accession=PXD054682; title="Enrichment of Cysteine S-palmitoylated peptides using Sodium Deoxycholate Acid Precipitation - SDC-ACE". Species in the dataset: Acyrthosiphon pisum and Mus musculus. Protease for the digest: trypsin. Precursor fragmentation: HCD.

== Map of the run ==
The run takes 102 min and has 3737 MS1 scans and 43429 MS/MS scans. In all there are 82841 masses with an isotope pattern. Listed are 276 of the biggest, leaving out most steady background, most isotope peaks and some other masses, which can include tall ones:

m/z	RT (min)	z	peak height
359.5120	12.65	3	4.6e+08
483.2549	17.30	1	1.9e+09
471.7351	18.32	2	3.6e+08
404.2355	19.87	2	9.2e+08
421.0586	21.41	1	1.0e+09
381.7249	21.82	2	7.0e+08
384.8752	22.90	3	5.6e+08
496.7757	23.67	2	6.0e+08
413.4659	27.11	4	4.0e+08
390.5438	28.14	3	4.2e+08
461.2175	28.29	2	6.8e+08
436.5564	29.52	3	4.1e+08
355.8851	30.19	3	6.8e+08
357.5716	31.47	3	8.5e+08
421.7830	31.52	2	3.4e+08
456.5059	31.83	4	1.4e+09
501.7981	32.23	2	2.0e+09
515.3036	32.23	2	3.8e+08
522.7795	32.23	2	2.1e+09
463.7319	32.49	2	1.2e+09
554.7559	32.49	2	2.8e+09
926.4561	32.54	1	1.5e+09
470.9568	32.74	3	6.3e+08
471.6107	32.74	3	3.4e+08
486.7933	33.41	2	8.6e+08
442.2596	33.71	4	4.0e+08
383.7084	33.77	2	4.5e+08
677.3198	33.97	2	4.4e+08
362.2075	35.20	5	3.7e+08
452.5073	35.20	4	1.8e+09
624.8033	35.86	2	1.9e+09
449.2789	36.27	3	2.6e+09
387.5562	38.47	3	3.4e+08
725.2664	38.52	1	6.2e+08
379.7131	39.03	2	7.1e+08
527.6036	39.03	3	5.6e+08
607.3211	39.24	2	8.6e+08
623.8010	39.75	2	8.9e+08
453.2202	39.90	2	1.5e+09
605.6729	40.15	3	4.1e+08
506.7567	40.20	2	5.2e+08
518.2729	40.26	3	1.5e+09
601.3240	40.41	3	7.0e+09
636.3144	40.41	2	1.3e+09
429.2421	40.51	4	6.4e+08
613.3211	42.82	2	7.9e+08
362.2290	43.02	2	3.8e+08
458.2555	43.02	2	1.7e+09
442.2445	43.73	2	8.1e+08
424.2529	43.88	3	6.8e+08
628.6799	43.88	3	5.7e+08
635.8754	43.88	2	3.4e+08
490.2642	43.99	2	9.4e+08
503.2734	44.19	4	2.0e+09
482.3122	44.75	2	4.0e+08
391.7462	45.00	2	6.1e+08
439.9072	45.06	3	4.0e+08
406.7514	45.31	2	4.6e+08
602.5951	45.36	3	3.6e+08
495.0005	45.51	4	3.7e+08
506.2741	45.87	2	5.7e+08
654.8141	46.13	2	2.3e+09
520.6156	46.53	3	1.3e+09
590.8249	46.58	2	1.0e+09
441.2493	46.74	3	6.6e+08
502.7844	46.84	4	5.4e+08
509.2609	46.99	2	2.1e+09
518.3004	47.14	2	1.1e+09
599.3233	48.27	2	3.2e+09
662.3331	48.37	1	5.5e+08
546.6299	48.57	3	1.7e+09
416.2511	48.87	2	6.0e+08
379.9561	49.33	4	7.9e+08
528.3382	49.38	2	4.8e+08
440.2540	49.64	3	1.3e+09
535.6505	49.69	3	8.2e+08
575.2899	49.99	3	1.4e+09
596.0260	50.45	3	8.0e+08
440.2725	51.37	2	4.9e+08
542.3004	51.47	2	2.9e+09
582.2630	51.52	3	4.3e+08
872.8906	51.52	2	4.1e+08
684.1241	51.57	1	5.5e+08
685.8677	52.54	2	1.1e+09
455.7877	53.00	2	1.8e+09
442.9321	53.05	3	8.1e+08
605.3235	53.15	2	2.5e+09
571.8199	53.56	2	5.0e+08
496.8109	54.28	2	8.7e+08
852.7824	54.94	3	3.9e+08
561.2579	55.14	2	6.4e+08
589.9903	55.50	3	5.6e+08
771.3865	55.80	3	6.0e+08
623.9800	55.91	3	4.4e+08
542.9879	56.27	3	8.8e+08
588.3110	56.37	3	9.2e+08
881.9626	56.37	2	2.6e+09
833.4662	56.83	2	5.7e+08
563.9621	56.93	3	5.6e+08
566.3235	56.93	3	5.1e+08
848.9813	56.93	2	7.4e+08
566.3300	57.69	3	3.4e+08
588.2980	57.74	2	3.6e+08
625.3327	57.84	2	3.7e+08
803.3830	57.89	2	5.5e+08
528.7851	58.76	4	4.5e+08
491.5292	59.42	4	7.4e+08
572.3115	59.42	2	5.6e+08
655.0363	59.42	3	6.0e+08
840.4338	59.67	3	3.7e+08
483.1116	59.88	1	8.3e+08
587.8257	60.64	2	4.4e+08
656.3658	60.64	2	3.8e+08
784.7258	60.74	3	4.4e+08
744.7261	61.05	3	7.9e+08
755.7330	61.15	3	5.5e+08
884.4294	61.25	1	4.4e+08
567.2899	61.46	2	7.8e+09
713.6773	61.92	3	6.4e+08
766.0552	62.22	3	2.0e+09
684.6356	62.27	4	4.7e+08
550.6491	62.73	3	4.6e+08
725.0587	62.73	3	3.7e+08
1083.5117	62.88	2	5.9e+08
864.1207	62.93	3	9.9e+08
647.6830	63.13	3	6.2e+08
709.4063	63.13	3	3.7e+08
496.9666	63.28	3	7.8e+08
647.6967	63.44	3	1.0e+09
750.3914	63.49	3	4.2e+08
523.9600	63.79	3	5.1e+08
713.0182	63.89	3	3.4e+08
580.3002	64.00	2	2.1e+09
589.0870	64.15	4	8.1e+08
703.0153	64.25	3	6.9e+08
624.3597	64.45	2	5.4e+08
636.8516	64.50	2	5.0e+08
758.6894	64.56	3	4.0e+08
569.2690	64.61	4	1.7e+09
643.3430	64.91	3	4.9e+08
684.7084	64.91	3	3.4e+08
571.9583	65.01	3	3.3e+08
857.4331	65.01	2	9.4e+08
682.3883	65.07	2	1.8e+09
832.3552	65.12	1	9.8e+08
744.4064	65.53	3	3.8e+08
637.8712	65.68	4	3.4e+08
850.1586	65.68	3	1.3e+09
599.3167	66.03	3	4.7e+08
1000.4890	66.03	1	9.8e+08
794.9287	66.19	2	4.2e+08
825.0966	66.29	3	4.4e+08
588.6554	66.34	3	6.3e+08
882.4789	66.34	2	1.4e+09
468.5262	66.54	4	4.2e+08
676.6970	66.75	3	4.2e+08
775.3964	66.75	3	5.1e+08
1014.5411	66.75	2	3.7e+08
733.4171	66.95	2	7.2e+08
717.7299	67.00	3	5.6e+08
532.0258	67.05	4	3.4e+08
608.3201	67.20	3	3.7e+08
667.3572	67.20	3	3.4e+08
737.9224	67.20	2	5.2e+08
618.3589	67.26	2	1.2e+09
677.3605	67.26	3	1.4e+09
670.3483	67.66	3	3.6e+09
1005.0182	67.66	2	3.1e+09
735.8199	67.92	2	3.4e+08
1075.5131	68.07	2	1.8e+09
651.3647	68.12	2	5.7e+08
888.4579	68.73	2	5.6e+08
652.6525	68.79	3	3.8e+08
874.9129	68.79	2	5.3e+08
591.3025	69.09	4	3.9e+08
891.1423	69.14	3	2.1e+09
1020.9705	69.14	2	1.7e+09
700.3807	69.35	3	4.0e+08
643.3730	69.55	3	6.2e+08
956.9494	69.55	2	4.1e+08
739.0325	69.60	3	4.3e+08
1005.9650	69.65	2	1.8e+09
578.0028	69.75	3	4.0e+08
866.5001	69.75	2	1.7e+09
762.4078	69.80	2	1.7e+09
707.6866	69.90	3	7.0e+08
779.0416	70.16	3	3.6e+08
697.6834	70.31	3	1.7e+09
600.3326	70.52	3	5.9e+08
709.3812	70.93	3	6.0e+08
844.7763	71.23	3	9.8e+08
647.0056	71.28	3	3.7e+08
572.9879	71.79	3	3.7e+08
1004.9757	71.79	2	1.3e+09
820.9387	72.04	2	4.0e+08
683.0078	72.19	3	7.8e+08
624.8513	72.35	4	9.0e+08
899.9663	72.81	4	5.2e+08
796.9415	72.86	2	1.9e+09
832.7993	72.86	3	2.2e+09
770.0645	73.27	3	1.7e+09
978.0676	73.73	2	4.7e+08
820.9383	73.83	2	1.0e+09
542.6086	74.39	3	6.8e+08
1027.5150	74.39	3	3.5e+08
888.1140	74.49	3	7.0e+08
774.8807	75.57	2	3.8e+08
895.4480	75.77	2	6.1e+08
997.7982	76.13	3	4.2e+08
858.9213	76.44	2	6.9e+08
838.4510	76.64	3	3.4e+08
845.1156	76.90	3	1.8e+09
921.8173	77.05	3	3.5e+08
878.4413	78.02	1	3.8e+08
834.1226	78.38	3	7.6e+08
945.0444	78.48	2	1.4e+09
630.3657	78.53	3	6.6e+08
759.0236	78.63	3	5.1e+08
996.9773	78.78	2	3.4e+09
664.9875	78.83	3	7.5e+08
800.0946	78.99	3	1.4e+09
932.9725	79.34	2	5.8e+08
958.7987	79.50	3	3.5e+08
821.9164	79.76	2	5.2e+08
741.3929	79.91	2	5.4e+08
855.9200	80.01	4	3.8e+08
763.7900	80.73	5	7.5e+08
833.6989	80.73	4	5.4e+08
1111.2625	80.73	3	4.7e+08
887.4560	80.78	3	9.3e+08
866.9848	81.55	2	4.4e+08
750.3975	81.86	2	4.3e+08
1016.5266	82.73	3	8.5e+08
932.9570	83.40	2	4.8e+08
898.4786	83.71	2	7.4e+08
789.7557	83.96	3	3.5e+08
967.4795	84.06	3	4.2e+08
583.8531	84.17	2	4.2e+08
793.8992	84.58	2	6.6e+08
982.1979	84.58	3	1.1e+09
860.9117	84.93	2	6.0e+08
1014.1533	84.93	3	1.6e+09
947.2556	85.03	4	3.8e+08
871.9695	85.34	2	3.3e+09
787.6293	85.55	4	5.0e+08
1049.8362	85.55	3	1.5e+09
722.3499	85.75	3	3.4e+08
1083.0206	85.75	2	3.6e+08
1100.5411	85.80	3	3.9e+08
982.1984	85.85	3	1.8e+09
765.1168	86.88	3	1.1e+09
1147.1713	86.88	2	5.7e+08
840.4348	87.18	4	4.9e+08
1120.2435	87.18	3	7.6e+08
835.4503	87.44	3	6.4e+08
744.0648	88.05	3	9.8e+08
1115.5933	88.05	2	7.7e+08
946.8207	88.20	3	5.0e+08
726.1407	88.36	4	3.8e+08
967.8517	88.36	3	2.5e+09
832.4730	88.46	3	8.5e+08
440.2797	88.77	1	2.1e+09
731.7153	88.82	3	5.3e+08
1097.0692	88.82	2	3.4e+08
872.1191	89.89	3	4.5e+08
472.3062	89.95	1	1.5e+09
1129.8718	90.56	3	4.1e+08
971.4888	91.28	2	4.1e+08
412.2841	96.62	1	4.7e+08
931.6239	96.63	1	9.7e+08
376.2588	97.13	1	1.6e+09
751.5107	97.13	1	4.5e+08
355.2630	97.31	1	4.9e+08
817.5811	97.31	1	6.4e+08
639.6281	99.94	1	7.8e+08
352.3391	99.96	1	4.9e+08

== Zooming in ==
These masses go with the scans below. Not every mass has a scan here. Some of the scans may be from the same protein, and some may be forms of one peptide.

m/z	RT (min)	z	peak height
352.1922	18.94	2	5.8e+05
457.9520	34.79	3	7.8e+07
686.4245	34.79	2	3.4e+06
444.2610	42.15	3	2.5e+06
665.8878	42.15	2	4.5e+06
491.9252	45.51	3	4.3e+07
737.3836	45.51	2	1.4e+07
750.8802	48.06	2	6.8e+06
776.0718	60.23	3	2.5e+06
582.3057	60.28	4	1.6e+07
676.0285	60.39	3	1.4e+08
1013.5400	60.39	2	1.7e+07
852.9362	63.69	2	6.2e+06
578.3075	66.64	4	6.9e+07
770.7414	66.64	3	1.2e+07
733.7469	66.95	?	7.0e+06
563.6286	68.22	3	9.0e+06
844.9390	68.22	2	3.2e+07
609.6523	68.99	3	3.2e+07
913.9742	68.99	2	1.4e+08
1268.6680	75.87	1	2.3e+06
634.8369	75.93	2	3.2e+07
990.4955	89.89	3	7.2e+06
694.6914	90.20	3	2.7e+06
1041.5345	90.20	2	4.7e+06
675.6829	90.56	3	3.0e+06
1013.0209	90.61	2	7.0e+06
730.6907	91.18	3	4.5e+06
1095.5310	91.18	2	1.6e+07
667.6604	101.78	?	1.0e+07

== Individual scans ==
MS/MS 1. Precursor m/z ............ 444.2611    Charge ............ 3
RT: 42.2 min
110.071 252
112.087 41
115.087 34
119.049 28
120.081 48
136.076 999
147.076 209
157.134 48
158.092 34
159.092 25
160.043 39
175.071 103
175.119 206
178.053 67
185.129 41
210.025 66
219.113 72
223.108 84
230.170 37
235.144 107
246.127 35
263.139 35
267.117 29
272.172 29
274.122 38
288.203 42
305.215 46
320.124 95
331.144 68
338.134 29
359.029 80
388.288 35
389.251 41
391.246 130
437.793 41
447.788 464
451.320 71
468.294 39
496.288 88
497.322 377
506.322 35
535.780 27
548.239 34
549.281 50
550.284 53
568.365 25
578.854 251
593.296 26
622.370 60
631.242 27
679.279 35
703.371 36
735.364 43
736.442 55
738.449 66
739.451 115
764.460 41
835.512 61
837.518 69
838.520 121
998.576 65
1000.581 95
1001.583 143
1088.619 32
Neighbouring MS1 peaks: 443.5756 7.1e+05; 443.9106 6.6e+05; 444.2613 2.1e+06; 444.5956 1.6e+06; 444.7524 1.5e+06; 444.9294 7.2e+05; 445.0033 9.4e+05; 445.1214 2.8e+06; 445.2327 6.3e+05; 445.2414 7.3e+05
Likeliest peptide: SSYVLSK[TMTpro]SR, probability 99%
Protein: Glycerol-3-phosphate dehydrogenase, mitochondrial (Gpd2, Q64521)
Annotated peaks:
136.076: Imm-Y
447.788: y5 2+
497.322: y6 2+
578.854: y7 2+
147.076: a2
175.119: y1
391.246: y4 2+
235.144: internal-YV-CO
175.071: b2
320.124: b3-H2O
622.370: y8 2+
550.284: b5
305.215: tag ion
764.460: y4-NH3
112.087: Imm-R-NH3
263.139: internal-YV
158.092: y1-NH3
338.134: b3

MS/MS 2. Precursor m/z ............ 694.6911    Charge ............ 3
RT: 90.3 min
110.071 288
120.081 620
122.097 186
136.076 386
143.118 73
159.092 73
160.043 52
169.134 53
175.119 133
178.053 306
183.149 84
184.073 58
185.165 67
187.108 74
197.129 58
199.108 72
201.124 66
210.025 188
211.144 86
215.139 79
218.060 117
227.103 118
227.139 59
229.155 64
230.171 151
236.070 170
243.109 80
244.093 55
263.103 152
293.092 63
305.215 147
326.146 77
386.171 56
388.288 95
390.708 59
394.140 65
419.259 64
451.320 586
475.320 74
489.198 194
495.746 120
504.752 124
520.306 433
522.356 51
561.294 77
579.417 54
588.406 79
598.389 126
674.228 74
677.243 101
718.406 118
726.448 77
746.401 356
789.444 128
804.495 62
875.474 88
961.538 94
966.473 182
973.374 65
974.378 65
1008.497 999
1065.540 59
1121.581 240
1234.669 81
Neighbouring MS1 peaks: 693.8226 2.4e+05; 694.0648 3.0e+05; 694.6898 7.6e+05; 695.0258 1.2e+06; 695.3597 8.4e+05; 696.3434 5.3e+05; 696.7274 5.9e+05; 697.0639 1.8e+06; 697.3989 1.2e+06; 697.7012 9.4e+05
Likeliest peptide: [TMTpro]-NTPEFDILVIGGGATGC[Carbamidomethyl]G, probability 99%
Protein: Glycerol-3-phosphate dehydrogenase, mitochondrial (Gpd2, Q64521)
Annotated peaks:
1008.497: b6
120.081: Imm-F
520.306: b2
746.401: b4
1121.581: b7
489.198: internal-PEFD
236.070: y2
305.215: tag ion
718.406: a4
218.060: y2-H2O
1234.669: b8
243.109: internal-GGGA
394.140: y4
419.259: b1
293.092: y3

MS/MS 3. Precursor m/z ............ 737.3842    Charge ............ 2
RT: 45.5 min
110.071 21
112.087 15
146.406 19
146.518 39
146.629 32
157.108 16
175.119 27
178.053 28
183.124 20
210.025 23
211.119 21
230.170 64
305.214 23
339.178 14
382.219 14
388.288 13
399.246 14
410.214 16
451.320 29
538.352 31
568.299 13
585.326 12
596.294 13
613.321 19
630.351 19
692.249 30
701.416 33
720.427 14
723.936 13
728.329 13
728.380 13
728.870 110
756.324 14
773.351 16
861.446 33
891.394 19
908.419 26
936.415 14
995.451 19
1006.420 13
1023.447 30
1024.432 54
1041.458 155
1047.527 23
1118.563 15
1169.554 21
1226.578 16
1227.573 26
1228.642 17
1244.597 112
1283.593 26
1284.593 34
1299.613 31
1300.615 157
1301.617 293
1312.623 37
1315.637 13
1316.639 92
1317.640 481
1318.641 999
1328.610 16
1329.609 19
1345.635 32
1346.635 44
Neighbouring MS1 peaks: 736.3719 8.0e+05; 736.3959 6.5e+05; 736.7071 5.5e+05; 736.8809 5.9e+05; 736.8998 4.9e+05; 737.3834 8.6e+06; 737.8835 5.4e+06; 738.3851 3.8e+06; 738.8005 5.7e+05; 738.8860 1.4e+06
Likeliest peptide: RAQAWC[Carbamidomethyl]YSK[TMTpro], probability 98%
Protein: Ras-related protein Rab-7a (Rab7a, P51150)
Annotated peaks:
728.870: precursor-NH3 2+
861.446: y4
701.416: y3
538.352: y2
1023.447: b8
451.320: y1
908.419: a7
305.214: tag ion
1047.527: y5
211.119: b2-NH3
995.451: a8
613.321: b5
773.351: b6
410.214: b4-NH3
1118.563: y6
112.087: Imm-R-NH3
339.178: b3-NH3
936.415: b7
756.324: b6-NH3
728.380: precursor-H2O 2+
1006.420: b8-NH3
596.294: b5-NH3
585.326: a5

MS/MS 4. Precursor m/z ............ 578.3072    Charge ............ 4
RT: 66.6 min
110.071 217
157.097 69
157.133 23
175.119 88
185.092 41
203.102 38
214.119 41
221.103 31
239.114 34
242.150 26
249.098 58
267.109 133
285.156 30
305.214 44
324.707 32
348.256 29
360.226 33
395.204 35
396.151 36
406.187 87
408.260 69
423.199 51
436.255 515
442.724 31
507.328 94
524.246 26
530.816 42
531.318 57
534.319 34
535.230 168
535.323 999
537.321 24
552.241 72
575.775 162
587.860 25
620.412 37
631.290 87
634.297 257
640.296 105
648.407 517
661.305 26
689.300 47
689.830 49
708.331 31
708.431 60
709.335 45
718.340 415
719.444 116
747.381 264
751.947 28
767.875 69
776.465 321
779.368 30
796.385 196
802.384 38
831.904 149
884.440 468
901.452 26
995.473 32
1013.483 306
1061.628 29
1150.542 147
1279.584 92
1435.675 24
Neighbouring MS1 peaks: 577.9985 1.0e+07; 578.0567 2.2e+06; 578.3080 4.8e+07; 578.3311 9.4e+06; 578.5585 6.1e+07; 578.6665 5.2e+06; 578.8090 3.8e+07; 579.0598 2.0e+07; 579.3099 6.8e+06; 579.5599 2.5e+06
Likeliest peptide: [TMTpro]-MVLAGVGVEHEHLVEC[Carbamidomethyl]AR, probability 99%
Protein: Mitochondrial-processing peptidase subunit alpha (Pmpca, Q9DC61)
Annotated peaks:
535.323: b2
648.407: b3
436.255: b1
884.440: y7
718.340: y12 2+
776.465: b5
1013.483: y8
747.381: y6
634.297: y5
110.071: Imm-H
796.385: y14 2+
535.230: y4
575.775: y9 2+
831.904: y15 2+
1150.542: y9
267.109: internal-EH
719.444: b4
640.296: y10 2+
507.328: a2
1279.584: y10
175.119: y1
406.187: y3
631.290: y10-H2O 2+
408.260: a1
767.875: y13 2+
157.097: internal-GV
249.098: internal-EH-H2O
423.199: internal-GVEH
689.830: y11 2+
709.335: y12-H2O 2+
305.214: tag ion
214.119: internal-GVG
620.412: a3
396.151: internal-EHE
239.114: internal-EH-CO
995.473: y8-H2O
442.724: y7 2+
285.156: internal-AGVG
242.150: internal-LAG
1435.675: y12

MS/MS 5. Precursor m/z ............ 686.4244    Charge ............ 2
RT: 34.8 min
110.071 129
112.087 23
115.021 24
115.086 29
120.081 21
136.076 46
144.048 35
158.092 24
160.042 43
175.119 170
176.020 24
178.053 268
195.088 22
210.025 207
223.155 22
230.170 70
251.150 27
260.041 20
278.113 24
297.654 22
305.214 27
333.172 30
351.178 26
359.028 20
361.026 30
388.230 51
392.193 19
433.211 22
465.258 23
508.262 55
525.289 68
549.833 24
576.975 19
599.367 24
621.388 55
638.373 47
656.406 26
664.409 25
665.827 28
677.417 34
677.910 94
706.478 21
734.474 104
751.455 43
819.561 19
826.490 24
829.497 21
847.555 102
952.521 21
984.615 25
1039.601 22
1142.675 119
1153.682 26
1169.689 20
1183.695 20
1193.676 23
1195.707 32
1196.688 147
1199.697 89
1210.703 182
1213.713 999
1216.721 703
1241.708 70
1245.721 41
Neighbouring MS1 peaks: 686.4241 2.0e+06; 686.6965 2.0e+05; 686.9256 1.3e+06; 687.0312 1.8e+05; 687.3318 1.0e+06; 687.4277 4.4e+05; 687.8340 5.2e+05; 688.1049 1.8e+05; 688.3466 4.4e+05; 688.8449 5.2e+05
Likeliest peptide: STK[TMTpro]LIHGGVR, probability 99%
Protein: Glycerol-3-phosphate dehydrogenase, mitochondrial (Gpd2, Q64521)
Annotated peaks:
175.119: y1
110.071: Imm-H
734.474: b4
847.555: b5
677.910: precursor-NH3 2+
525.289: y5
621.388: b3
508.262: y5-NH3
388.230: y4
638.373: y6
751.455: y7
677.417: precursor-H2O 2+
305.214: tag ion
351.178: internal-HGGV
984.615: b6
158.092: y1-NH3
599.367: b9 2+
549.833: b8 2+
112.087: Imm-R-NH3
706.478: a4
819.561: a5

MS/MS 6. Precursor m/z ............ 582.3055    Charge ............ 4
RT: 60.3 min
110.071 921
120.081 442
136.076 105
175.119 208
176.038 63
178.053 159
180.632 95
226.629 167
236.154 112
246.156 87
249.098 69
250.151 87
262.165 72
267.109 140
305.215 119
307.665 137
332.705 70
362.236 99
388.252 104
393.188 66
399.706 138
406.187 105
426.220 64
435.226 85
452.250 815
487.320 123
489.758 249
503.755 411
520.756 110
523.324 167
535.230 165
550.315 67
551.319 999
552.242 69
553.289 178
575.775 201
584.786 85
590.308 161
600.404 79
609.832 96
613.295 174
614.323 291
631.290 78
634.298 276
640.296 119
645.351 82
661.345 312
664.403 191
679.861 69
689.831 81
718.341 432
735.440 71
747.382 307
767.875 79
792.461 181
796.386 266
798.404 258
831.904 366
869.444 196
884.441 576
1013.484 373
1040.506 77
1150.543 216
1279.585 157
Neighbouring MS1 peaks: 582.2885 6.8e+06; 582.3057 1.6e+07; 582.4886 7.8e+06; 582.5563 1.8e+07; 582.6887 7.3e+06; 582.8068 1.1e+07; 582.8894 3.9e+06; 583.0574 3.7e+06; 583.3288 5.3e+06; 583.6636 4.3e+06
Against scan 4, this peptide measures about 15.99 Da heavier. Shared peaks include that scan's y9 2+, y10, y10 2+, y11 2+, y12 2+, y13 2+, y14 2+ and y15 2+. Shifted by that mass: scan 4's b1 to 452.250, b2 to 551.319, b3 to 664.403, b4 to 735.440, b5 to 792.461.
Likeliest peptide: [TMTpro]-M[Oxidation]VLAGVGVEHEHLVEC[Carbamidomethyl]AR, probability 99%
Protein: Mitochondrial-processing peptidase subunit alpha (Pmpca, Q9DC61)
Annotated peaks:
551.319: b2
110.071: Imm-H
452.250: b1
884.441: y7
718.341: y12 2+
1013.484: y8
831.904: y15 2+
747.382: y6
634.298: y5
796.386: y14 2+
1150.543: y9
175.119: y1
575.775: y9 2+
664.403: b3
792.461: b5
523.324: a2
535.230: y4
1279.585: y10
267.109: internal-EH
487.320: b2-CH4SO
305.215: tag ion
640.296: y10 2+
406.187: y3
246.156: y2
689.831: y11 2+
767.875: y13 2+
600.404: b3-CH4SO
631.290: y10-H2O 2+
735.440: b4
249.098: internal-EH-H2O

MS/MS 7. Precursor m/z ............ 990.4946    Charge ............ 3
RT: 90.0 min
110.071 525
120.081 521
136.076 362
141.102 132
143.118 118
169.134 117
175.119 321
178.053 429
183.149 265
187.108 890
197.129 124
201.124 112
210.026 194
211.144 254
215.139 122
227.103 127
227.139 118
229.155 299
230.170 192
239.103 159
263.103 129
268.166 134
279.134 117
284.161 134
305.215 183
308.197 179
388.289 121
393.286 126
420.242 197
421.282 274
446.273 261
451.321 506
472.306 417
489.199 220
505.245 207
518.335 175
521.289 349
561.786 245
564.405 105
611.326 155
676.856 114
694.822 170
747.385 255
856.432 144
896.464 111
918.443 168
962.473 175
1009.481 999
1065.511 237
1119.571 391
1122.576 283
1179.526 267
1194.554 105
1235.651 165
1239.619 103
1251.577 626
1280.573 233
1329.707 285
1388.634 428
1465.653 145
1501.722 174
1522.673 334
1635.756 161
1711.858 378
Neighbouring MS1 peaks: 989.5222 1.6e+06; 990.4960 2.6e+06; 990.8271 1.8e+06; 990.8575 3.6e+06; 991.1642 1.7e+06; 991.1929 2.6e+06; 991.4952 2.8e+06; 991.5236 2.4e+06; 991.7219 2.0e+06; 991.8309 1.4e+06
Likeliest peptide: [TMTpro]-N[Deamidated]TPEFDILVIGGGATGC[Carbamidomethyl]GC[Carbamidomethyl]ALDAVTR, probability 99%
Protein: Glycerol-3-phosphate dehydrogenase, mitochondrial (Gpd2, Q64521)
Annotated peaks:
1009.481: b6
120.081: Imm-F
521.289: b2
1522.673: y16
175.119: y1
1179.526: y11
446.273: y4
747.385: b4
1280.573: y12
489.199: internal-PEFD
420.242: b1
305.215: tag ion
962.473: y9
1235.651: b8
1635.756: y17
1465.653: y15

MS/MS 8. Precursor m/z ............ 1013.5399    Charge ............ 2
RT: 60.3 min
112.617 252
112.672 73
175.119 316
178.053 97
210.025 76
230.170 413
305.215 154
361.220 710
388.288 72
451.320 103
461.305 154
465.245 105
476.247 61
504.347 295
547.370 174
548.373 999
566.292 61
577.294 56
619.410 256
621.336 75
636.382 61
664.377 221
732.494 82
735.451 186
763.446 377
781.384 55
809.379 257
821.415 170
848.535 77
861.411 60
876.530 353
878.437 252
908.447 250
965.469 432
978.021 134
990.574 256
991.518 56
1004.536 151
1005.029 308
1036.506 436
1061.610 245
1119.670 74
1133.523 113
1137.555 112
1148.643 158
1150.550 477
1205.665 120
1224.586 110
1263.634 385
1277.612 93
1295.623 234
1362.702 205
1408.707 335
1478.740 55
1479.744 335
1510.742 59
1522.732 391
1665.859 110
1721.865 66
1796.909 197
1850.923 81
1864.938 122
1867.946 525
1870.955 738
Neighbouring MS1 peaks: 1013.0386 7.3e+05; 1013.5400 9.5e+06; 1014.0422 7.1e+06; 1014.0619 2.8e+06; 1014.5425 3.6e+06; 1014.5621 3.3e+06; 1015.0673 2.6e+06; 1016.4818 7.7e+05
Likeliest peptide: AK[TMTpro]C[Carbamidomethyl]VINASGPFTDSVR, probability 99%
Protein: Glycerol-3-phosphate dehydrogenase, mitochondrial (Gpd2, Q64521)
Annotated peaks:
361.220: y3
1150.550: y11
1036.506: y10
965.469: y9
1522.732: y14
1263.634: y12
763.446: b4
876.530: b5
175.119: y1
1005.029: precursor-NH3 2+
504.347: b2
990.574: b6
878.437: y8
1061.610: b7
664.377: b3
1362.702: y13
735.451: a4
821.415: y7
1148.643: b8
305.215: tag ion
1004.536: precursor-H2O 2+
978.021: y15 2+
1205.665: b9
1133.523: y11-NH3
1665.859: b13
848.535: a5
636.382: a3
476.247: y4
861.411: y8-NH3
577.294: y5

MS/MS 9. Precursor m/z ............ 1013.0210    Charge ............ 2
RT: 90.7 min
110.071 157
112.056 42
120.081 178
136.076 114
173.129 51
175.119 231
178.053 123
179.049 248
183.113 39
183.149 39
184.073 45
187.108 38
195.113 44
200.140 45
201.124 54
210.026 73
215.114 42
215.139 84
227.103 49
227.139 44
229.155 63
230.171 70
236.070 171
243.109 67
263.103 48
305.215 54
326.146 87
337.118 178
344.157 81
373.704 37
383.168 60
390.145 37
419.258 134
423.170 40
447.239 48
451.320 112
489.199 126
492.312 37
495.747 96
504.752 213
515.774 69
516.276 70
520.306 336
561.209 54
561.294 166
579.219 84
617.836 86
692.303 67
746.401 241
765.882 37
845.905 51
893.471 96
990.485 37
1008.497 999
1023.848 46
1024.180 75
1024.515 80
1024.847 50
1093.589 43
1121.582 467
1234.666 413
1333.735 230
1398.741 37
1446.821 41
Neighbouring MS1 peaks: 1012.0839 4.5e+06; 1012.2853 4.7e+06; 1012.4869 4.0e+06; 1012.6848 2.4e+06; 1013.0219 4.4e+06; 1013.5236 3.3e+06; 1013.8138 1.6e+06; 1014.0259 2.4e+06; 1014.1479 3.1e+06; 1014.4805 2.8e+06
Relative to scan 2, this peptide measures about 57.02 Da lighter. The peaks in common include scan 2's b1, b2, b4, b6, b7 and b8. Shifted by that mass: scan 2's y2 to 179.049 (y1 here), y3 to 236.070 (y2 here), y4 to 337.118 (y3 here).
Likeliest peptide: [TMTpro]-NTPEFDILVIGGGATGC[Carbamidomethyl], probability 99%
Protein: Glycerol-3-phosphate dehydrogenase, mitochondrial (Gpd2, Q64521)
Annotated peaks:
1008.497: b6
1121.582: b7
1234.666: b8
520.306: b2
179.049: y1
746.401: b4
1333.735: b9
120.081: Imm-F
337.118: y3
236.070: y2
419.258: b1
489.199: internal-PEFD
893.471: b5
579.219: y7
692.303: y8
243.109: internal-GGGA
561.209: y7-H2O
305.215: tag ion
227.103: internal-PE
263.103: internal-FD
1093.589: a7
1446.821: b10
492.312: a2
990.485: b6-H2O
390.145: y4-H2O

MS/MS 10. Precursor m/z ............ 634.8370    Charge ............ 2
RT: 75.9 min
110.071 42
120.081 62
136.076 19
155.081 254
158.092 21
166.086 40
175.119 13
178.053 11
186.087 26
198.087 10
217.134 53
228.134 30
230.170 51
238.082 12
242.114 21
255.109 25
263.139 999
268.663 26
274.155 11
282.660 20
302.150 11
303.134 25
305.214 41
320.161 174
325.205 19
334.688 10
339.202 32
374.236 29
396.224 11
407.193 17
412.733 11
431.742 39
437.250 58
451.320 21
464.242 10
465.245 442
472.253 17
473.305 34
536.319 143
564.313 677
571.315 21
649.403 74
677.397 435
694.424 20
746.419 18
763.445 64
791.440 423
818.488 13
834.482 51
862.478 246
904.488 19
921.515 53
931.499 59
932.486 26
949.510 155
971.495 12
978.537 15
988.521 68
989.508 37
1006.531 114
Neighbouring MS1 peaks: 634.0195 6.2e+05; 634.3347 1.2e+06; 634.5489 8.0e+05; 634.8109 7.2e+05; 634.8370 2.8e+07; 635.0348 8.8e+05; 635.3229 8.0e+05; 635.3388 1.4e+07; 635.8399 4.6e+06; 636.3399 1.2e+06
Likeliest peptide: [TMTpro]-C[Carbamidomethyl]VINASGPF, probability 99%
Protein: Glycerol-3-phosphate dehydrogenase, mitochondrial (Gpd2, Q64521)
Annotated peaks:
263.139: y2
564.313: b2
465.245: b1
677.397: b3
791.440: b4
155.081: internal-GP
862.478: b5
320.161: y3
949.510: b6
536.319: a2
1006.531: b7
649.403: a3
988.521: b7-H2O
763.445: a4
120.081: Imm-F
931.499: b6-H2O
437.250: a1
921.515: a6
834.482: a5
305.214: tag ion
166.086: y1
989.508: b7-NH3
228.134: internal-IN
186.087: internal-NA
932.486: b6-NH3
242.114: internal-SGP
158.092: internal-NA-CO
407.193: y4
978.537: a7
302.150: y3-H2O

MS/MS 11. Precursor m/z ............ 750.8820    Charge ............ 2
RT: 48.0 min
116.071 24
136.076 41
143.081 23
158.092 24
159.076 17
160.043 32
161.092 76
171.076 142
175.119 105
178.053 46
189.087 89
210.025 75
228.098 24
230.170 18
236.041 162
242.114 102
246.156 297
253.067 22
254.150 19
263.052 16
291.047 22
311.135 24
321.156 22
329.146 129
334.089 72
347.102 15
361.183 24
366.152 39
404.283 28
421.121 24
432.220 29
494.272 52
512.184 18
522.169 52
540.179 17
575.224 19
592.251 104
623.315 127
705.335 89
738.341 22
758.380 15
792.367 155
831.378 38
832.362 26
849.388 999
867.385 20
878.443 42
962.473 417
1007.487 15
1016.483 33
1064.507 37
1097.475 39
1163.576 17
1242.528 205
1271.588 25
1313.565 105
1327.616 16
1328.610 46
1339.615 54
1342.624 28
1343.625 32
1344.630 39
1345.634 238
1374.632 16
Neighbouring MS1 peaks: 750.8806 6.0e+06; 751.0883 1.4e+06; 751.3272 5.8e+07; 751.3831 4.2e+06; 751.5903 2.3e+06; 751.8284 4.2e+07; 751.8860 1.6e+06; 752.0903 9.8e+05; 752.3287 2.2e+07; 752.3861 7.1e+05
Likeliest peptide: [TMTpro]-VTEEDEGVYR, probability 99%
Protein: Vascular endothelial growth factor receptor 1 (Flt1, P35969)
Annotated peaks:
623.315: y5
175.119: y1
494.272: y4
878.443: b5
136.076: Imm-Y
1097.475: y9
1064.507: b7
404.283: b1
158.092: y1-NH3
738.341: y6
321.156: y2-NH3
867.385: y7
1163.576: b8
1007.487: b6

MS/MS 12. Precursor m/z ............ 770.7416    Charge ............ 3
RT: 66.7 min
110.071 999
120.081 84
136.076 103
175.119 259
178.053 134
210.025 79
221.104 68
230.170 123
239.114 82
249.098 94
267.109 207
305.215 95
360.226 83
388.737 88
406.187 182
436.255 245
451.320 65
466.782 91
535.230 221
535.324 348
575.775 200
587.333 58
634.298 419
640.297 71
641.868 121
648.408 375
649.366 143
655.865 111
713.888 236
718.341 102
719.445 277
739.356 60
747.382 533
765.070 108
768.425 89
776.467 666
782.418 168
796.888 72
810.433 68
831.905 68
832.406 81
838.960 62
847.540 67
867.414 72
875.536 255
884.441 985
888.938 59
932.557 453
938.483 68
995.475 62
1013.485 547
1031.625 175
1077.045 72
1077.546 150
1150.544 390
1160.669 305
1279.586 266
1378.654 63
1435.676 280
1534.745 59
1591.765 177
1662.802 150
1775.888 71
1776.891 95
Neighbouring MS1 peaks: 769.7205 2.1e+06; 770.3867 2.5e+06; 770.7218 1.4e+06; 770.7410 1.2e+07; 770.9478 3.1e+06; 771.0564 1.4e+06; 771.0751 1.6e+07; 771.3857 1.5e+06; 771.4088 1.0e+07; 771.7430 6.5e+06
The same neutral mass as scan 4, at another charge and at about the same time. The peaks in common include that scan's y8, y9, y9 2+, y10, y10 2+, y12, y12 2+ and y15 2+.
Likeliest peptide: [TMTpro]-MVLAGVGVEHEHLVEC[Carbamidomethyl]AR, probability 99%
Protein: Mitochondrial-processing peptidase subunit alpha (Pmpca, Q9DC61)
Annotated peaks:
110.071: Imm-H
884.441: y7
776.467: b5
1013.485: y8
747.382: y6
932.557: b7
634.298: y5
1150.544: y9
648.408: b3
535.324: b2
1160.669: b9
1435.676: y12
719.445: b4
1279.586: y10
175.119: y1
875.536: b6
436.255: b1
713.888: b11 2+
535.230: y4
267.109: internal-EH
575.775: y9 2+
406.187: y3
1591.765: y14
1031.625: b8
782.418: b12 2+
1662.802: y15
649.366: b10 2+
765.070: precursor-NH3 3+
718.341: y12 2+
305.215: tag ion
1776.891: y16 isotope
249.098: internal-EH-H2O
239.114: internal-EH-CO
832.406: y15 2+ isotope
867.414: y7-NH3
1775.888: y16
640.297: y10 2+
831.905: y15 2+
847.540: a6
1378.654: y11
995.475: y8-H2O
838.960: b13 2+
1534.745: y13

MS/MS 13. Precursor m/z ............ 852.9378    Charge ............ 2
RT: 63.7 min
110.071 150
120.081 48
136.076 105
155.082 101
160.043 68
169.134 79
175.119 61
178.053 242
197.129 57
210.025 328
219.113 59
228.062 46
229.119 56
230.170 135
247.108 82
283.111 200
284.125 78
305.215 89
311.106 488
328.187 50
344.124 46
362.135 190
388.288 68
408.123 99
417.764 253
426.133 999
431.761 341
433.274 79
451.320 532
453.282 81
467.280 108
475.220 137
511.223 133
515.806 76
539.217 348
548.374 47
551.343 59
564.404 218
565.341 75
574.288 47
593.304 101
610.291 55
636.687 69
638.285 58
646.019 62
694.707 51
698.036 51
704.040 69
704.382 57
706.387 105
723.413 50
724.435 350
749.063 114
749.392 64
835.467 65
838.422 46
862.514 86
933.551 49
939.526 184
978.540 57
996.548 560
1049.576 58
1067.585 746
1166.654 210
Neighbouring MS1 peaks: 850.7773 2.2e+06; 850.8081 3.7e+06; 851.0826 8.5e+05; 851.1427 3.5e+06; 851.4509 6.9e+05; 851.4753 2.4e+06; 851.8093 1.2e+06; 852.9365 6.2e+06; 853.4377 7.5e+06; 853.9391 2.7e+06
Likeliest peptide: M[Oxidation]YDLVAGSQC[Carbamidomethyl]LK[TMTpro], probability 99%
Protein: Glycerol-3-phosphate dehydrogenase, mitochondrial (Gpd2, Q64521)
Annotated peaks:
426.133: b3
1067.585: y7
996.548: y6
451.320: y1
311.106: b2
724.435: y3
539.217: b4
564.404: y2
1166.654: y8
283.111: a2
362.135: b3-CH4SO
939.526: y5
475.220: b4-CH4SO
511.223: a4
136.076: Imm-Y
408.123: b3-H2O
305.215: tag ion
247.108: b2-CH4SO
835.467: y4-NH3
638.285: b5
1049.576: y7-H2O
978.540: y6-H2O
229.119: internal-DL
610.291: a5
328.187: internal-DLV
574.288: b5-CH4SO

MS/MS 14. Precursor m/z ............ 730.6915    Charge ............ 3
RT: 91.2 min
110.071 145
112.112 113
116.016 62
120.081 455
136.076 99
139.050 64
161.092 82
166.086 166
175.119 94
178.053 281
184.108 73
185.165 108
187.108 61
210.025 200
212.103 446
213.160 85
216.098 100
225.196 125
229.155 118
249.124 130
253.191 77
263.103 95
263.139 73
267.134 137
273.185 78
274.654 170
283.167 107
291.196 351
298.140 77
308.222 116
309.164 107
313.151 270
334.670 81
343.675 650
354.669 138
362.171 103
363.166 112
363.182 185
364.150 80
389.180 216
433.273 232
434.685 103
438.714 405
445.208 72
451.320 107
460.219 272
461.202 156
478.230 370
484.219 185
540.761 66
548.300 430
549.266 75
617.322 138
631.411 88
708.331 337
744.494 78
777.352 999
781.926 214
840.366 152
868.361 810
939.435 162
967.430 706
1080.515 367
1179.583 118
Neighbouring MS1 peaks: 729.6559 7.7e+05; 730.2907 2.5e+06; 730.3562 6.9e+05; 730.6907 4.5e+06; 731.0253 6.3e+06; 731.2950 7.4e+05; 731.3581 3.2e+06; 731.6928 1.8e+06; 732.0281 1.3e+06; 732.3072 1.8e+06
Likeliest peptide: [TMTpro]-GADC[Carbamidomethyl]C[Carbamidomethyl]VLVFDVTAPNTF, probability 99%
Protein: Ras-related protein Rab-7a (Rab7a, P51150)
Annotated peaks:
868.361: b5
967.430: b6
120.081: Imm-F
548.300: b3
478.230: y4
1080.515: b7
708.331: b4
460.219: y4-H2O
313.151: internal-PNT
433.273: b2
166.086: y1
939.435: a6
461.202: y4-NH3
840.366: a5
267.134: y2
249.124: y2-H2O
1179.583: b8
363.166: y3-H2O
362.171: internal-VFD
364.150: y3-NH3
549.266: y5

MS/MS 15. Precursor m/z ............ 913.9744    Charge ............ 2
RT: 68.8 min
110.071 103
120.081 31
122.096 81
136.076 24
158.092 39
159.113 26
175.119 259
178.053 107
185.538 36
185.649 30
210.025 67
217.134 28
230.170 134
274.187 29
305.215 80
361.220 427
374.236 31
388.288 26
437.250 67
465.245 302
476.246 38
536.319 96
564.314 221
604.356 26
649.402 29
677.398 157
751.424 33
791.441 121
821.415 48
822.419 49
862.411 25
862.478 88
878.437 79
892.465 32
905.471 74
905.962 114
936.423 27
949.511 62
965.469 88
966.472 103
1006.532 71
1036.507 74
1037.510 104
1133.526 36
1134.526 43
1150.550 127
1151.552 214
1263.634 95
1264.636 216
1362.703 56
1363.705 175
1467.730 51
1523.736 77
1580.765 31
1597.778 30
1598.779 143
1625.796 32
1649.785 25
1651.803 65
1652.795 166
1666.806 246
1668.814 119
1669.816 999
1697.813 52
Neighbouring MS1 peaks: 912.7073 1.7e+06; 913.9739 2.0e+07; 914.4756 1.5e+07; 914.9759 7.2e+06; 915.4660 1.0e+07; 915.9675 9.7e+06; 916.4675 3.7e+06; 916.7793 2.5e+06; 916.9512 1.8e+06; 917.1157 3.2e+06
Against scan 8, this peptide measures about 199.13 Da lighter. Shared peaks include scan 8's y4, y7, y8, y9, y10, y11, y12 and y13. Moved by the same mass: scan 8's b3 to 465.245 (b1 here), b4 to 564.314 (b2 here), b5 to 677.398 (b3 here), b6 to 791.441 (b4 here), b7 to 862.478 (b5 here).
Likeliest peptide: [TMTpro]-C[Carbamidomethyl]VINASGPFTDSVR, probability 99%
Protein: Glycerol-3-phosphate dehydrogenase, mitochondrial (Gpd2, Q64521)
Annotated peaks:
361.220: y3
465.245: b1
175.119: y1
564.314: b2
677.398: b3
1150.550: y11
791.441: b4
966.472: y9 isotope
536.319: a2
1263.634: y12
965.469: y9
862.478: b5
305.215: tag ion
878.437: y8
1036.507: y10
1006.532: b7
437.250: a1
949.511: b6
1362.703: y13
822.419: y7 isotope
821.415: y7
1134.526: y11-NH3 isotope
158.092: y1-NH3
476.246: y4
1133.526: y11-NH3
120.081: Imm-F
274.187: y2
649.402: a3

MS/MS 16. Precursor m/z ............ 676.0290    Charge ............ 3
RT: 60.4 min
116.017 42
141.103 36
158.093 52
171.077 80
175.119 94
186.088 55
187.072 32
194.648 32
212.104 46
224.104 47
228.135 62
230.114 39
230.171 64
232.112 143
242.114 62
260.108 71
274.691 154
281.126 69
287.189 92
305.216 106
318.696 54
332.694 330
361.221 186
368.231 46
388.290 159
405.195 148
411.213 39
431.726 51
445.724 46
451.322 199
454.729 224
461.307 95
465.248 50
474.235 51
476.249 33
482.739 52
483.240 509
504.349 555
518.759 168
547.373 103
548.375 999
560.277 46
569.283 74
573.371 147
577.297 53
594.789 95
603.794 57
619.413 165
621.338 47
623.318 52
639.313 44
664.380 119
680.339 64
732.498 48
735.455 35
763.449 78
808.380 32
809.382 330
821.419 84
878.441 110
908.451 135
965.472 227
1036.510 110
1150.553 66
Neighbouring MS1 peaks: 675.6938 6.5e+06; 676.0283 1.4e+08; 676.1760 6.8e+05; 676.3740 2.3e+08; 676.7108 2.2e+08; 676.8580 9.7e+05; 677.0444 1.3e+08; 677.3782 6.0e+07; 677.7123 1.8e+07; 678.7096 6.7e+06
The same neutral mass as scan 8, in a different charge state and at about the same time. The peaks in common include that scan's y3, y4, y5, y7, y8, y9, y10 and y11.
Likeliest peptide: AK[TMTpro]C[Carbamidomethyl]VINASGPFTDSVR, probability 99%
Protein: Glycerol-3-phosphate dehydrogenase, mitochondrial (Gpd2, Q64521)
Annotated peaks:
504.349: b2
483.240: y9 2+
332.694: b3 2+
965.472: y9
361.221: y3
518.759: y10 2+
664.380: b3
878.441: y8
1036.510: y10
305.216: tag ion
175.119: y1
821.419: y7
763.449: b4
1150.553: y11
242.114: internal-SGP
577.297: y5
623.318: y12-H2O 2+
158.093: y1-NH3
474.235: y9-H2O 2+
224.104: internal-SGP-H2O
230.114: y4-NH3 2+
411.213: y7 2+
735.455: a4
476.249: y4

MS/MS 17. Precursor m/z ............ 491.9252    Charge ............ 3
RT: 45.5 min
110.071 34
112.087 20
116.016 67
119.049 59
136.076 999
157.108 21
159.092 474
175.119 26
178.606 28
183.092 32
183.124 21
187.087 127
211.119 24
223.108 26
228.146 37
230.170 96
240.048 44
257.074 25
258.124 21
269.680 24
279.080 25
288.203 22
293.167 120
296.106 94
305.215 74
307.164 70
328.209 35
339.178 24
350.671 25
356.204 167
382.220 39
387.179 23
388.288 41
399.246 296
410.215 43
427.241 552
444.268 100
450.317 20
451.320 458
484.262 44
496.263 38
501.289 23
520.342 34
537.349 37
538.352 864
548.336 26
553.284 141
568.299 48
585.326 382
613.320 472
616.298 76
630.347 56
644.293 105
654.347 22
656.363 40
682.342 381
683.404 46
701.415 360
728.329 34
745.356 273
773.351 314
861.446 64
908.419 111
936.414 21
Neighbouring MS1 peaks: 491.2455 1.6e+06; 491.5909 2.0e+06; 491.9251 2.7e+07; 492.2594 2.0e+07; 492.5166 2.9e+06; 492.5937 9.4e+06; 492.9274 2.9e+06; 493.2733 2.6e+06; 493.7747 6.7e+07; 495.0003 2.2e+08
Same neutral mass as scan 3, in a different charge state and at about the same time. Recurring here: that scan's b5, b6, b7, y1, y2, y3 and y4.
Likeliest peptide: RAQAWC[Carbamidomethyl]YSK[TMTpro], probability 99%
Protein: Ras-related protein Rab-7a (Rab7a, P51150)
Annotated peaks:
136.076: Imm-Y
538.352: y2
427.241: b4
159.092: Imm-W
613.320: b5
451.320: y1
585.326: a5
701.415: y3
773.351: b6
399.246: a4
745.356: a6
356.204: b3
908.419: a7
305.215: tag ion
307.164: b5 2+
861.446: y4
683.404: y3-H2O
410.215: b4-NH3
228.146: b2
328.209: a3
520.342: y2-H2O
178.606: b3 2+
211.119: b2-NH3
269.680: y2 2+
339.178: b3-NH3
387.179: b6 2+
258.124: internal-AW
936.414: b7
112.087: Imm-R-NH3

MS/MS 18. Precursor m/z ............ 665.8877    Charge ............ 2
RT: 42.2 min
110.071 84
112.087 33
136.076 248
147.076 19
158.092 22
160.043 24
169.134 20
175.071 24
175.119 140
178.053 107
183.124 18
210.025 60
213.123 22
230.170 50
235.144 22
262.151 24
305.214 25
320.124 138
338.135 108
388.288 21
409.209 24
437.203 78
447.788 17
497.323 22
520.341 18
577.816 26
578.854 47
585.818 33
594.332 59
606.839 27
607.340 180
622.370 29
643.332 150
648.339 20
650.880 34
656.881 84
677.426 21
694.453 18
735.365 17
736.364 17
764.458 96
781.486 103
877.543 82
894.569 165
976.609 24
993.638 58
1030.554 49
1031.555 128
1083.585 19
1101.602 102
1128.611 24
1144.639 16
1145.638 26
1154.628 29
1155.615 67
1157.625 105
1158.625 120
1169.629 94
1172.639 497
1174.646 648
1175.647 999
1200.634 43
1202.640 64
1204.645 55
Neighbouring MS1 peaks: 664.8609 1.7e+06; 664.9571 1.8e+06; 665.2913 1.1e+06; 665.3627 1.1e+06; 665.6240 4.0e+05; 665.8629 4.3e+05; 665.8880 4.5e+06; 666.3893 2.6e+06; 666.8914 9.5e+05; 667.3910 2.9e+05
The same neutral mass as scan 1, at another charge and at about the same time. Recurring here: scan 1's b2, b3, y1, y5 2+, y6 2+, y7 2+ and y8 2+.
Likeliest peptide: SSYVLSK[TMTpro]SR, probability 99%
Protein: Glycerol-3-phosphate dehydrogenase, mitochondrial (Gpd2, Q64521)
Annotated peaks:
136.076: Imm-Y
894.569: y5
175.119: y1
320.124: b3-H2O
338.135: b3
781.486: y4
764.458: y4-NH3
656.881: precursor-H2O 2+
877.543: y5-NH3
437.203: b4
993.638: y6
578.854: y7 2+
112.087: Imm-R-NH3
622.370: y8 2+
305.214: tag ion
262.151: y2
976.609: y6-NH3
409.209: a4
175.071: b2
158.092: y1-NH3
497.323: y6 2+
677.426: y3-NH3
147.076: a2
694.453: y3
447.788: y5 2+

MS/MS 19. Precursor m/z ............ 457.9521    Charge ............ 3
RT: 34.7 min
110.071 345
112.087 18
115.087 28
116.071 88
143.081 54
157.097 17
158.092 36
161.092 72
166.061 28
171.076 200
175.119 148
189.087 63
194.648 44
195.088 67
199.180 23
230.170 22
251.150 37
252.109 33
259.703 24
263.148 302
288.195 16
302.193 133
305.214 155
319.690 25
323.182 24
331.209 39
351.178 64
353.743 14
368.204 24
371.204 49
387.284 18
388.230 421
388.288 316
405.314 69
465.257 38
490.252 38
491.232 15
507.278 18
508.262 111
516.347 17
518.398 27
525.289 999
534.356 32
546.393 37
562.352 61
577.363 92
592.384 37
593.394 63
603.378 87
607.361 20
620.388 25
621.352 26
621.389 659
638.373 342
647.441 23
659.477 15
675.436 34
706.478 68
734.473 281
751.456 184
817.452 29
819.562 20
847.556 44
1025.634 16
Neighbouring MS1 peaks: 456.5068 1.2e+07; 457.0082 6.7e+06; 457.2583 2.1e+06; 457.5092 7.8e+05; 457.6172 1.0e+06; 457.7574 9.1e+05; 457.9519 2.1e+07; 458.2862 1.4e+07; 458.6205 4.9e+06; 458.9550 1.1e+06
Same neutral mass as scan 5, in a different charge state and at about the same time. The peaks in common include scan 5's b3, b4, b5, y1, y4, y5, y6 and y7.
Likeliest peptide: STK[TMTpro]LIHGGVR, probability 99%
Protein: Glycerol-3-phosphate dehydrogenase, mitochondrial (Gpd2, Q64521)
Annotated peaks:
525.289: y5
621.389: b3
388.230: y4
110.071: Imm-H
638.373: y6
263.148: y5 2+
734.473: b4
171.076: b2-H2O
751.456: y7
305.214: tag ion
175.119: y1
302.193: b3-H2O 2+
508.262: y5-NH3
603.378: b3-H2O
161.092: a2
706.478: a4
195.088: internal-HG
351.178: internal-HGGV
593.394: a3
189.087: b2
371.204: y4-NH3
847.556: b5
331.209: y3
251.150: internal-IH
592.384: y8 2+
546.393: internal-K[TMTpro]L
158.092: y1-NH3
252.109: internal-HGG
534.356: internal-TK[TMTpro]
518.398: internal-K[TMTpro]L-CO
621.352: y6-NH3
319.690: y6 2+
647.441: internal-TK[TMTpro]L
819.562: a5
112.087: Imm-R-NH3
157.097: internal-GV
516.347: internal-TK[TMTpro]-H2O
659.477: internal-K[TMTpro]LI

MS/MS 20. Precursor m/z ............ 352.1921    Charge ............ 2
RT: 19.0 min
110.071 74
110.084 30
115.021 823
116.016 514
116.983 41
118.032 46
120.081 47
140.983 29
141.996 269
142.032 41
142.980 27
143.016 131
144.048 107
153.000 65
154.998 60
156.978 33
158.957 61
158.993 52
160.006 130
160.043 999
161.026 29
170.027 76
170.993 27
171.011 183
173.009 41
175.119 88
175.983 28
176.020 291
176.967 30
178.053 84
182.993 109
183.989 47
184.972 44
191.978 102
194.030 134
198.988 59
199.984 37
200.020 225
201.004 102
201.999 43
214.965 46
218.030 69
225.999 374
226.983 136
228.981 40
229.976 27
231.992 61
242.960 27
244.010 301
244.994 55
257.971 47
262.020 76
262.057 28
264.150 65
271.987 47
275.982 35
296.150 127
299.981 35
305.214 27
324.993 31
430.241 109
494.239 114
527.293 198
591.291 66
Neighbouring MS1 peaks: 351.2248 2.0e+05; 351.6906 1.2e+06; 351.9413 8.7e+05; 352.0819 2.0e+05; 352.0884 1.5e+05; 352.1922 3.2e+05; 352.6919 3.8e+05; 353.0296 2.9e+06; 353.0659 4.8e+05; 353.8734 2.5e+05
Likeliest peptide: no confident match

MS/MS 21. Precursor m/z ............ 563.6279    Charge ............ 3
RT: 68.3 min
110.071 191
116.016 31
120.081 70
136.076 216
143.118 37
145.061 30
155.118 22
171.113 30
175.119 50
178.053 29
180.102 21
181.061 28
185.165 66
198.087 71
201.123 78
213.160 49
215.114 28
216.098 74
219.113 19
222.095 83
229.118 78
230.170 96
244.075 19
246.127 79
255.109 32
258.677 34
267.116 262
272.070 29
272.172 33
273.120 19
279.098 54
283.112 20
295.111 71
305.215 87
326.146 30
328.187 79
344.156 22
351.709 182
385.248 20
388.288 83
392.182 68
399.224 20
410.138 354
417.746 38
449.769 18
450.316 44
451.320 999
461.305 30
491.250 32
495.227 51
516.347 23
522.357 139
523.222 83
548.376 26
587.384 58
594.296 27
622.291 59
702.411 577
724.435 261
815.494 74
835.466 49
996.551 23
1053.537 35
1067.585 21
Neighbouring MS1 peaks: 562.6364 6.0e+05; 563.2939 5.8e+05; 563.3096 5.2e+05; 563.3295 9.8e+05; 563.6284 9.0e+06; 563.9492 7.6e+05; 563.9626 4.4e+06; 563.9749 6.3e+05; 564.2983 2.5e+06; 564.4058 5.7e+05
Against scan 13, the neutral mass is about 16.00 Da lighter. Shared peaks include that scan's y1, y3, y6 and y7. Moved by the same mass: that scan's b2 to 295.111, b3 to 410.138, b4 to 523.222, b5 to 622.291.
Likeliest peptide: MYDLVAGSQC[Carbamidomethyl]LK[TMTpro], probability 99%
Protein: Glycerol-3-phosphate dehydrogenase, mitochondrial (Gpd2, Q64521)
Annotated peaks:
451.320: y1
410.138: b3
267.116: a2
724.435: y3
136.076: Imm-Y
305.215: tag ion
523.222: b4
328.187: internal-DLV
229.118: internal-DL
201.123: internal-DL-CO
216.098: internal-SQ
295.111: b2
198.087: internal-SQ-H2O
392.182: internal-YDL
185.165: internal-LV-CO
622.291: b5
279.098: internal-YD
495.227: a4
835.466: y4-NH3
213.160: internal-LV
143.118: internal-VA-CO
255.109: internal-GSQ-H2O
491.250: internal-YDLV
171.113: internal-VA
145.061: internal-GS
594.296: a5
996.551: y6
344.156: internal-AGSQ
1067.585: y7
399.224: internal-DLVA
273.120: internal-GSQ

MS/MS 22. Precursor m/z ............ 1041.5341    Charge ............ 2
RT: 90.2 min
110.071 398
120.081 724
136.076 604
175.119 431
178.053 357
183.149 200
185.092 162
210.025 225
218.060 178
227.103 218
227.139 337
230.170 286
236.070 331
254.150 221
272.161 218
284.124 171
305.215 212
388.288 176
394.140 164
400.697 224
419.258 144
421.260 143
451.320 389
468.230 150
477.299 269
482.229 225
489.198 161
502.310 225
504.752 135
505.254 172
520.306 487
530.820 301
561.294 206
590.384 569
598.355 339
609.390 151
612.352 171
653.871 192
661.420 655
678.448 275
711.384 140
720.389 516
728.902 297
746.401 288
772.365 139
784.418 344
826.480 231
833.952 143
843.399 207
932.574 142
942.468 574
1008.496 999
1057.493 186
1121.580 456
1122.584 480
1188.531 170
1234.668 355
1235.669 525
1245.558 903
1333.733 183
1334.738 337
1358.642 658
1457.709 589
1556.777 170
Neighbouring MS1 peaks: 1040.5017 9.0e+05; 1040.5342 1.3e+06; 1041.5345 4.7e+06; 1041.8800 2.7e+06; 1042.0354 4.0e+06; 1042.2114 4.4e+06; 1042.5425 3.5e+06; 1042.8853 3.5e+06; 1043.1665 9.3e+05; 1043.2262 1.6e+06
Same neutral mass as scan 2, in a different charge state and at about the same time. Shared peaks include scan 2's b1, b2, b4, b6, b7, b8, y2 and y4.
Likeliest peptide: [TMTpro]-NTPEFDILVIGGGATGC[Carbamidomethyl]G, probability 99%
Protein: Glycerol-3-phosphate dehydrogenase, mitochondrial (Gpd2, Q64521)
Annotated peaks:
1008.496: b6
120.081: Imm-F
1235.669: b8 isotope
520.306: b2
1122.584: b7 isotope
1121.580: b7
1234.668: b8
236.070: y2
746.401: b4
305.215: tag ion
1333.733: b9
218.060: y2-H2O
394.140: y4
489.198: internal-PEFD
419.258: b1

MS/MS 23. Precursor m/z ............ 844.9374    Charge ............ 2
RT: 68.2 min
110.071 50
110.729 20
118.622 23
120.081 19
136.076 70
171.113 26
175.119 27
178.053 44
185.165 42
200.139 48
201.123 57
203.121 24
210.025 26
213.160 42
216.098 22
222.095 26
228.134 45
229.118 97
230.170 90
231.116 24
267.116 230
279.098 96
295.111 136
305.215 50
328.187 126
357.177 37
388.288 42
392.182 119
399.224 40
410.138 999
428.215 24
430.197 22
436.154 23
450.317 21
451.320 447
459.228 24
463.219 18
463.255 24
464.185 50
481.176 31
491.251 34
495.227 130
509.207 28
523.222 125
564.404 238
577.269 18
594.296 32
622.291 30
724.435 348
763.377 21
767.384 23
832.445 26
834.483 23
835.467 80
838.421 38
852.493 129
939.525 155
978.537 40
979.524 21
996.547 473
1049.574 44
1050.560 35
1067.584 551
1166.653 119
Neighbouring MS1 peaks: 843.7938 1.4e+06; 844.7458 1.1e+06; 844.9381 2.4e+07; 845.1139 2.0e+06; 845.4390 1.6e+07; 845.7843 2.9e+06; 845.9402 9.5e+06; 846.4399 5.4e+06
The same neutral mass as scan 21, at another charge and at about the same time. Shared peaks include scan 21's b2, b3, b4, b5, y1, y3, y6 and y7.
Likeliest peptide: MYDLVAGSQC[Carbamidomethyl]LK[TMTpro], probability 99%
Protein: Glycerol-3-phosphate dehydrogenase, mitochondrial (Gpd2, Q64521)
Annotated peaks:
410.138: b3
1067.584: y7
996.547: y6
451.320: y1
724.435: y3
564.404: y2
267.116: a2
939.525: y5
295.111: b2
495.227: a4
852.493: y4
328.187: internal-DLV
523.222: b4
1166.653: y8
392.182: internal-YDL
229.118: internal-DL
279.098: internal-YD
835.467: y4-NH3
136.076: Imm-Y
201.123: internal-DL-CO
305.215: tag ion
228.134: internal-VAG
1049.574: y7-H2O
213.160: internal-LV
185.165: internal-LV-CO
978.537: y6-H2O
399.224: internal-DLVA
1050.560: y7-NH3
491.251: internal-YDLV
594.296: a5
622.291: b5
171.113: internal-VA
834.483: y4-H2O
216.098: internal-SQ
979.524: y6-NH3

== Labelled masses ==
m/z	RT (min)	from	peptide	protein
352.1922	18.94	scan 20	not assigned	-
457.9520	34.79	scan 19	STK[TMTpro]LIHGGVR	Gpd2
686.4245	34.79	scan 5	STK[TMTpro]LIHGGVR	Gpd2
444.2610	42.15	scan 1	SSYVLSK[TMTpro]SR	Gpd2
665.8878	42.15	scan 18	SSYVLSK[TMTpro]SR	Gpd2
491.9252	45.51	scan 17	RAQAWC[Carbamidomethyl]YSK[TMTpro]	Rab7a
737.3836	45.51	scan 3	RAQAWC[Carbamidomethyl]YSK[TMTpro]	Rab7a
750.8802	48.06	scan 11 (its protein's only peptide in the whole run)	[TMTpro]-VTEEDEGVYR	Flt1 (rests on one peptide)
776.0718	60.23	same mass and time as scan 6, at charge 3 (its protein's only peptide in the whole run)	[TMTpro]-M[Oxidation]VLAGVGVEHEHLVEC[Carbamidomethyl]AR	Pmpca (rests on one peptide)
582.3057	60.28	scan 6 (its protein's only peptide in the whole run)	[TMTpro]-M[Oxidation]VLAGVGVEHEHLVEC[Carbamidomethyl]AR	Pmpca (rests on one peptide)
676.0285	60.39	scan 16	AK[TMTpro]C[Carbamidomethyl]VINASGPFTDSVR	Gpd2
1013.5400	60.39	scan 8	AK[TMTpro]C[Carbamidomethyl]VINASGPFTDSVR	Gpd2
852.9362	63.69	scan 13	M[Oxidation]YDLVAGSQC[Carbamidomethyl]LK[TMTpro]	Gpd2
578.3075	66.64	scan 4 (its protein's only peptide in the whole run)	[TMTpro]-MVLAGVGVEHEHLVEC[Carbamidomethyl]AR	Pmpca (rests on one peptide)
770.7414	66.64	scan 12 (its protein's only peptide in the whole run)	[TMTpro]-MVLAGVGVEHEHLVEC[Carbamidomethyl]AR	Pmpca (rests on one peptide)
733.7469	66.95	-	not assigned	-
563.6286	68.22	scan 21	MYDLVAGSQC[Carbamidomethyl]LK[TMTpro]	Gpd2
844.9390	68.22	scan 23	MYDLVAGSQC[Carbamidomethyl]LK[TMTpro]	Gpd2
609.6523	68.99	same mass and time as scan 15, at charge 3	[TMTpro]-C[Carbamidomethyl]VINASGPFTDSVR	Gpd2
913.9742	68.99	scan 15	[TMTpro]-C[Carbamidomethyl]VINASGPFTDSVR	Gpd2
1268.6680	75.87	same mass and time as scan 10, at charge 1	[TMTpro]-C[Carbamidomethyl]VINASGPF	Gpd2
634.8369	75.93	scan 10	[TMTpro]-C[Carbamidomethyl]VINASGPF	Gpd2
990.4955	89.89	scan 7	[TMTpro]-N[Deamidated]TPEFDILVIGGGATGC[Carbamidomethyl]GC[Carbamidomethyl]ALDAVTR	Gpd2
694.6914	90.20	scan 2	[TMTpro]-NTPEFDILVIGGGATGC[Carbamidomethyl]G	Gpd2
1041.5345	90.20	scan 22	[TMTpro]-NTPEFDILVIGGGATGC[Carbamidomethyl]G	Gpd2
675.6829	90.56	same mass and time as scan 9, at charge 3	[TMTpro]-NTPEFDILVIGGGATGC[Carbamidomethyl]	Gpd2
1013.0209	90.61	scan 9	[TMTpro]-NTPEFDILVIGGGATGC[Carbamidomethyl]	Gpd2
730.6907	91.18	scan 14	[TMTpro]-GADC[Carbamidomethyl]C[Carbamidomethyl]VLVFDVTAPNTF	Rab7a
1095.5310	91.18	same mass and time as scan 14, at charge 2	[TMTpro]-GADC[Carbamidomethyl]C[Carbamidomethyl]VLVFDVTAPNTF	Rab7a
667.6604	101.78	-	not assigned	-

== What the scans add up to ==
- Scans 1, 2, 5, 7, 8, 9, 10, 13, 15, 16, 18, 19, 21, 22 and 23: 9 peptides of Glycerol-3-phosphate dehydrogenase, mitochondrial (Gpd2, Q64521). These scans cover residues 66-91, 111-120, 179-199 and 283-298 of its 727 residues.
- Scans 3, 14 and 17: 2 peptides of Ras-related protein Rab-7a (Rab7a, P51150). These scans cover residues 80-96 and 138-146 of its 207 residues.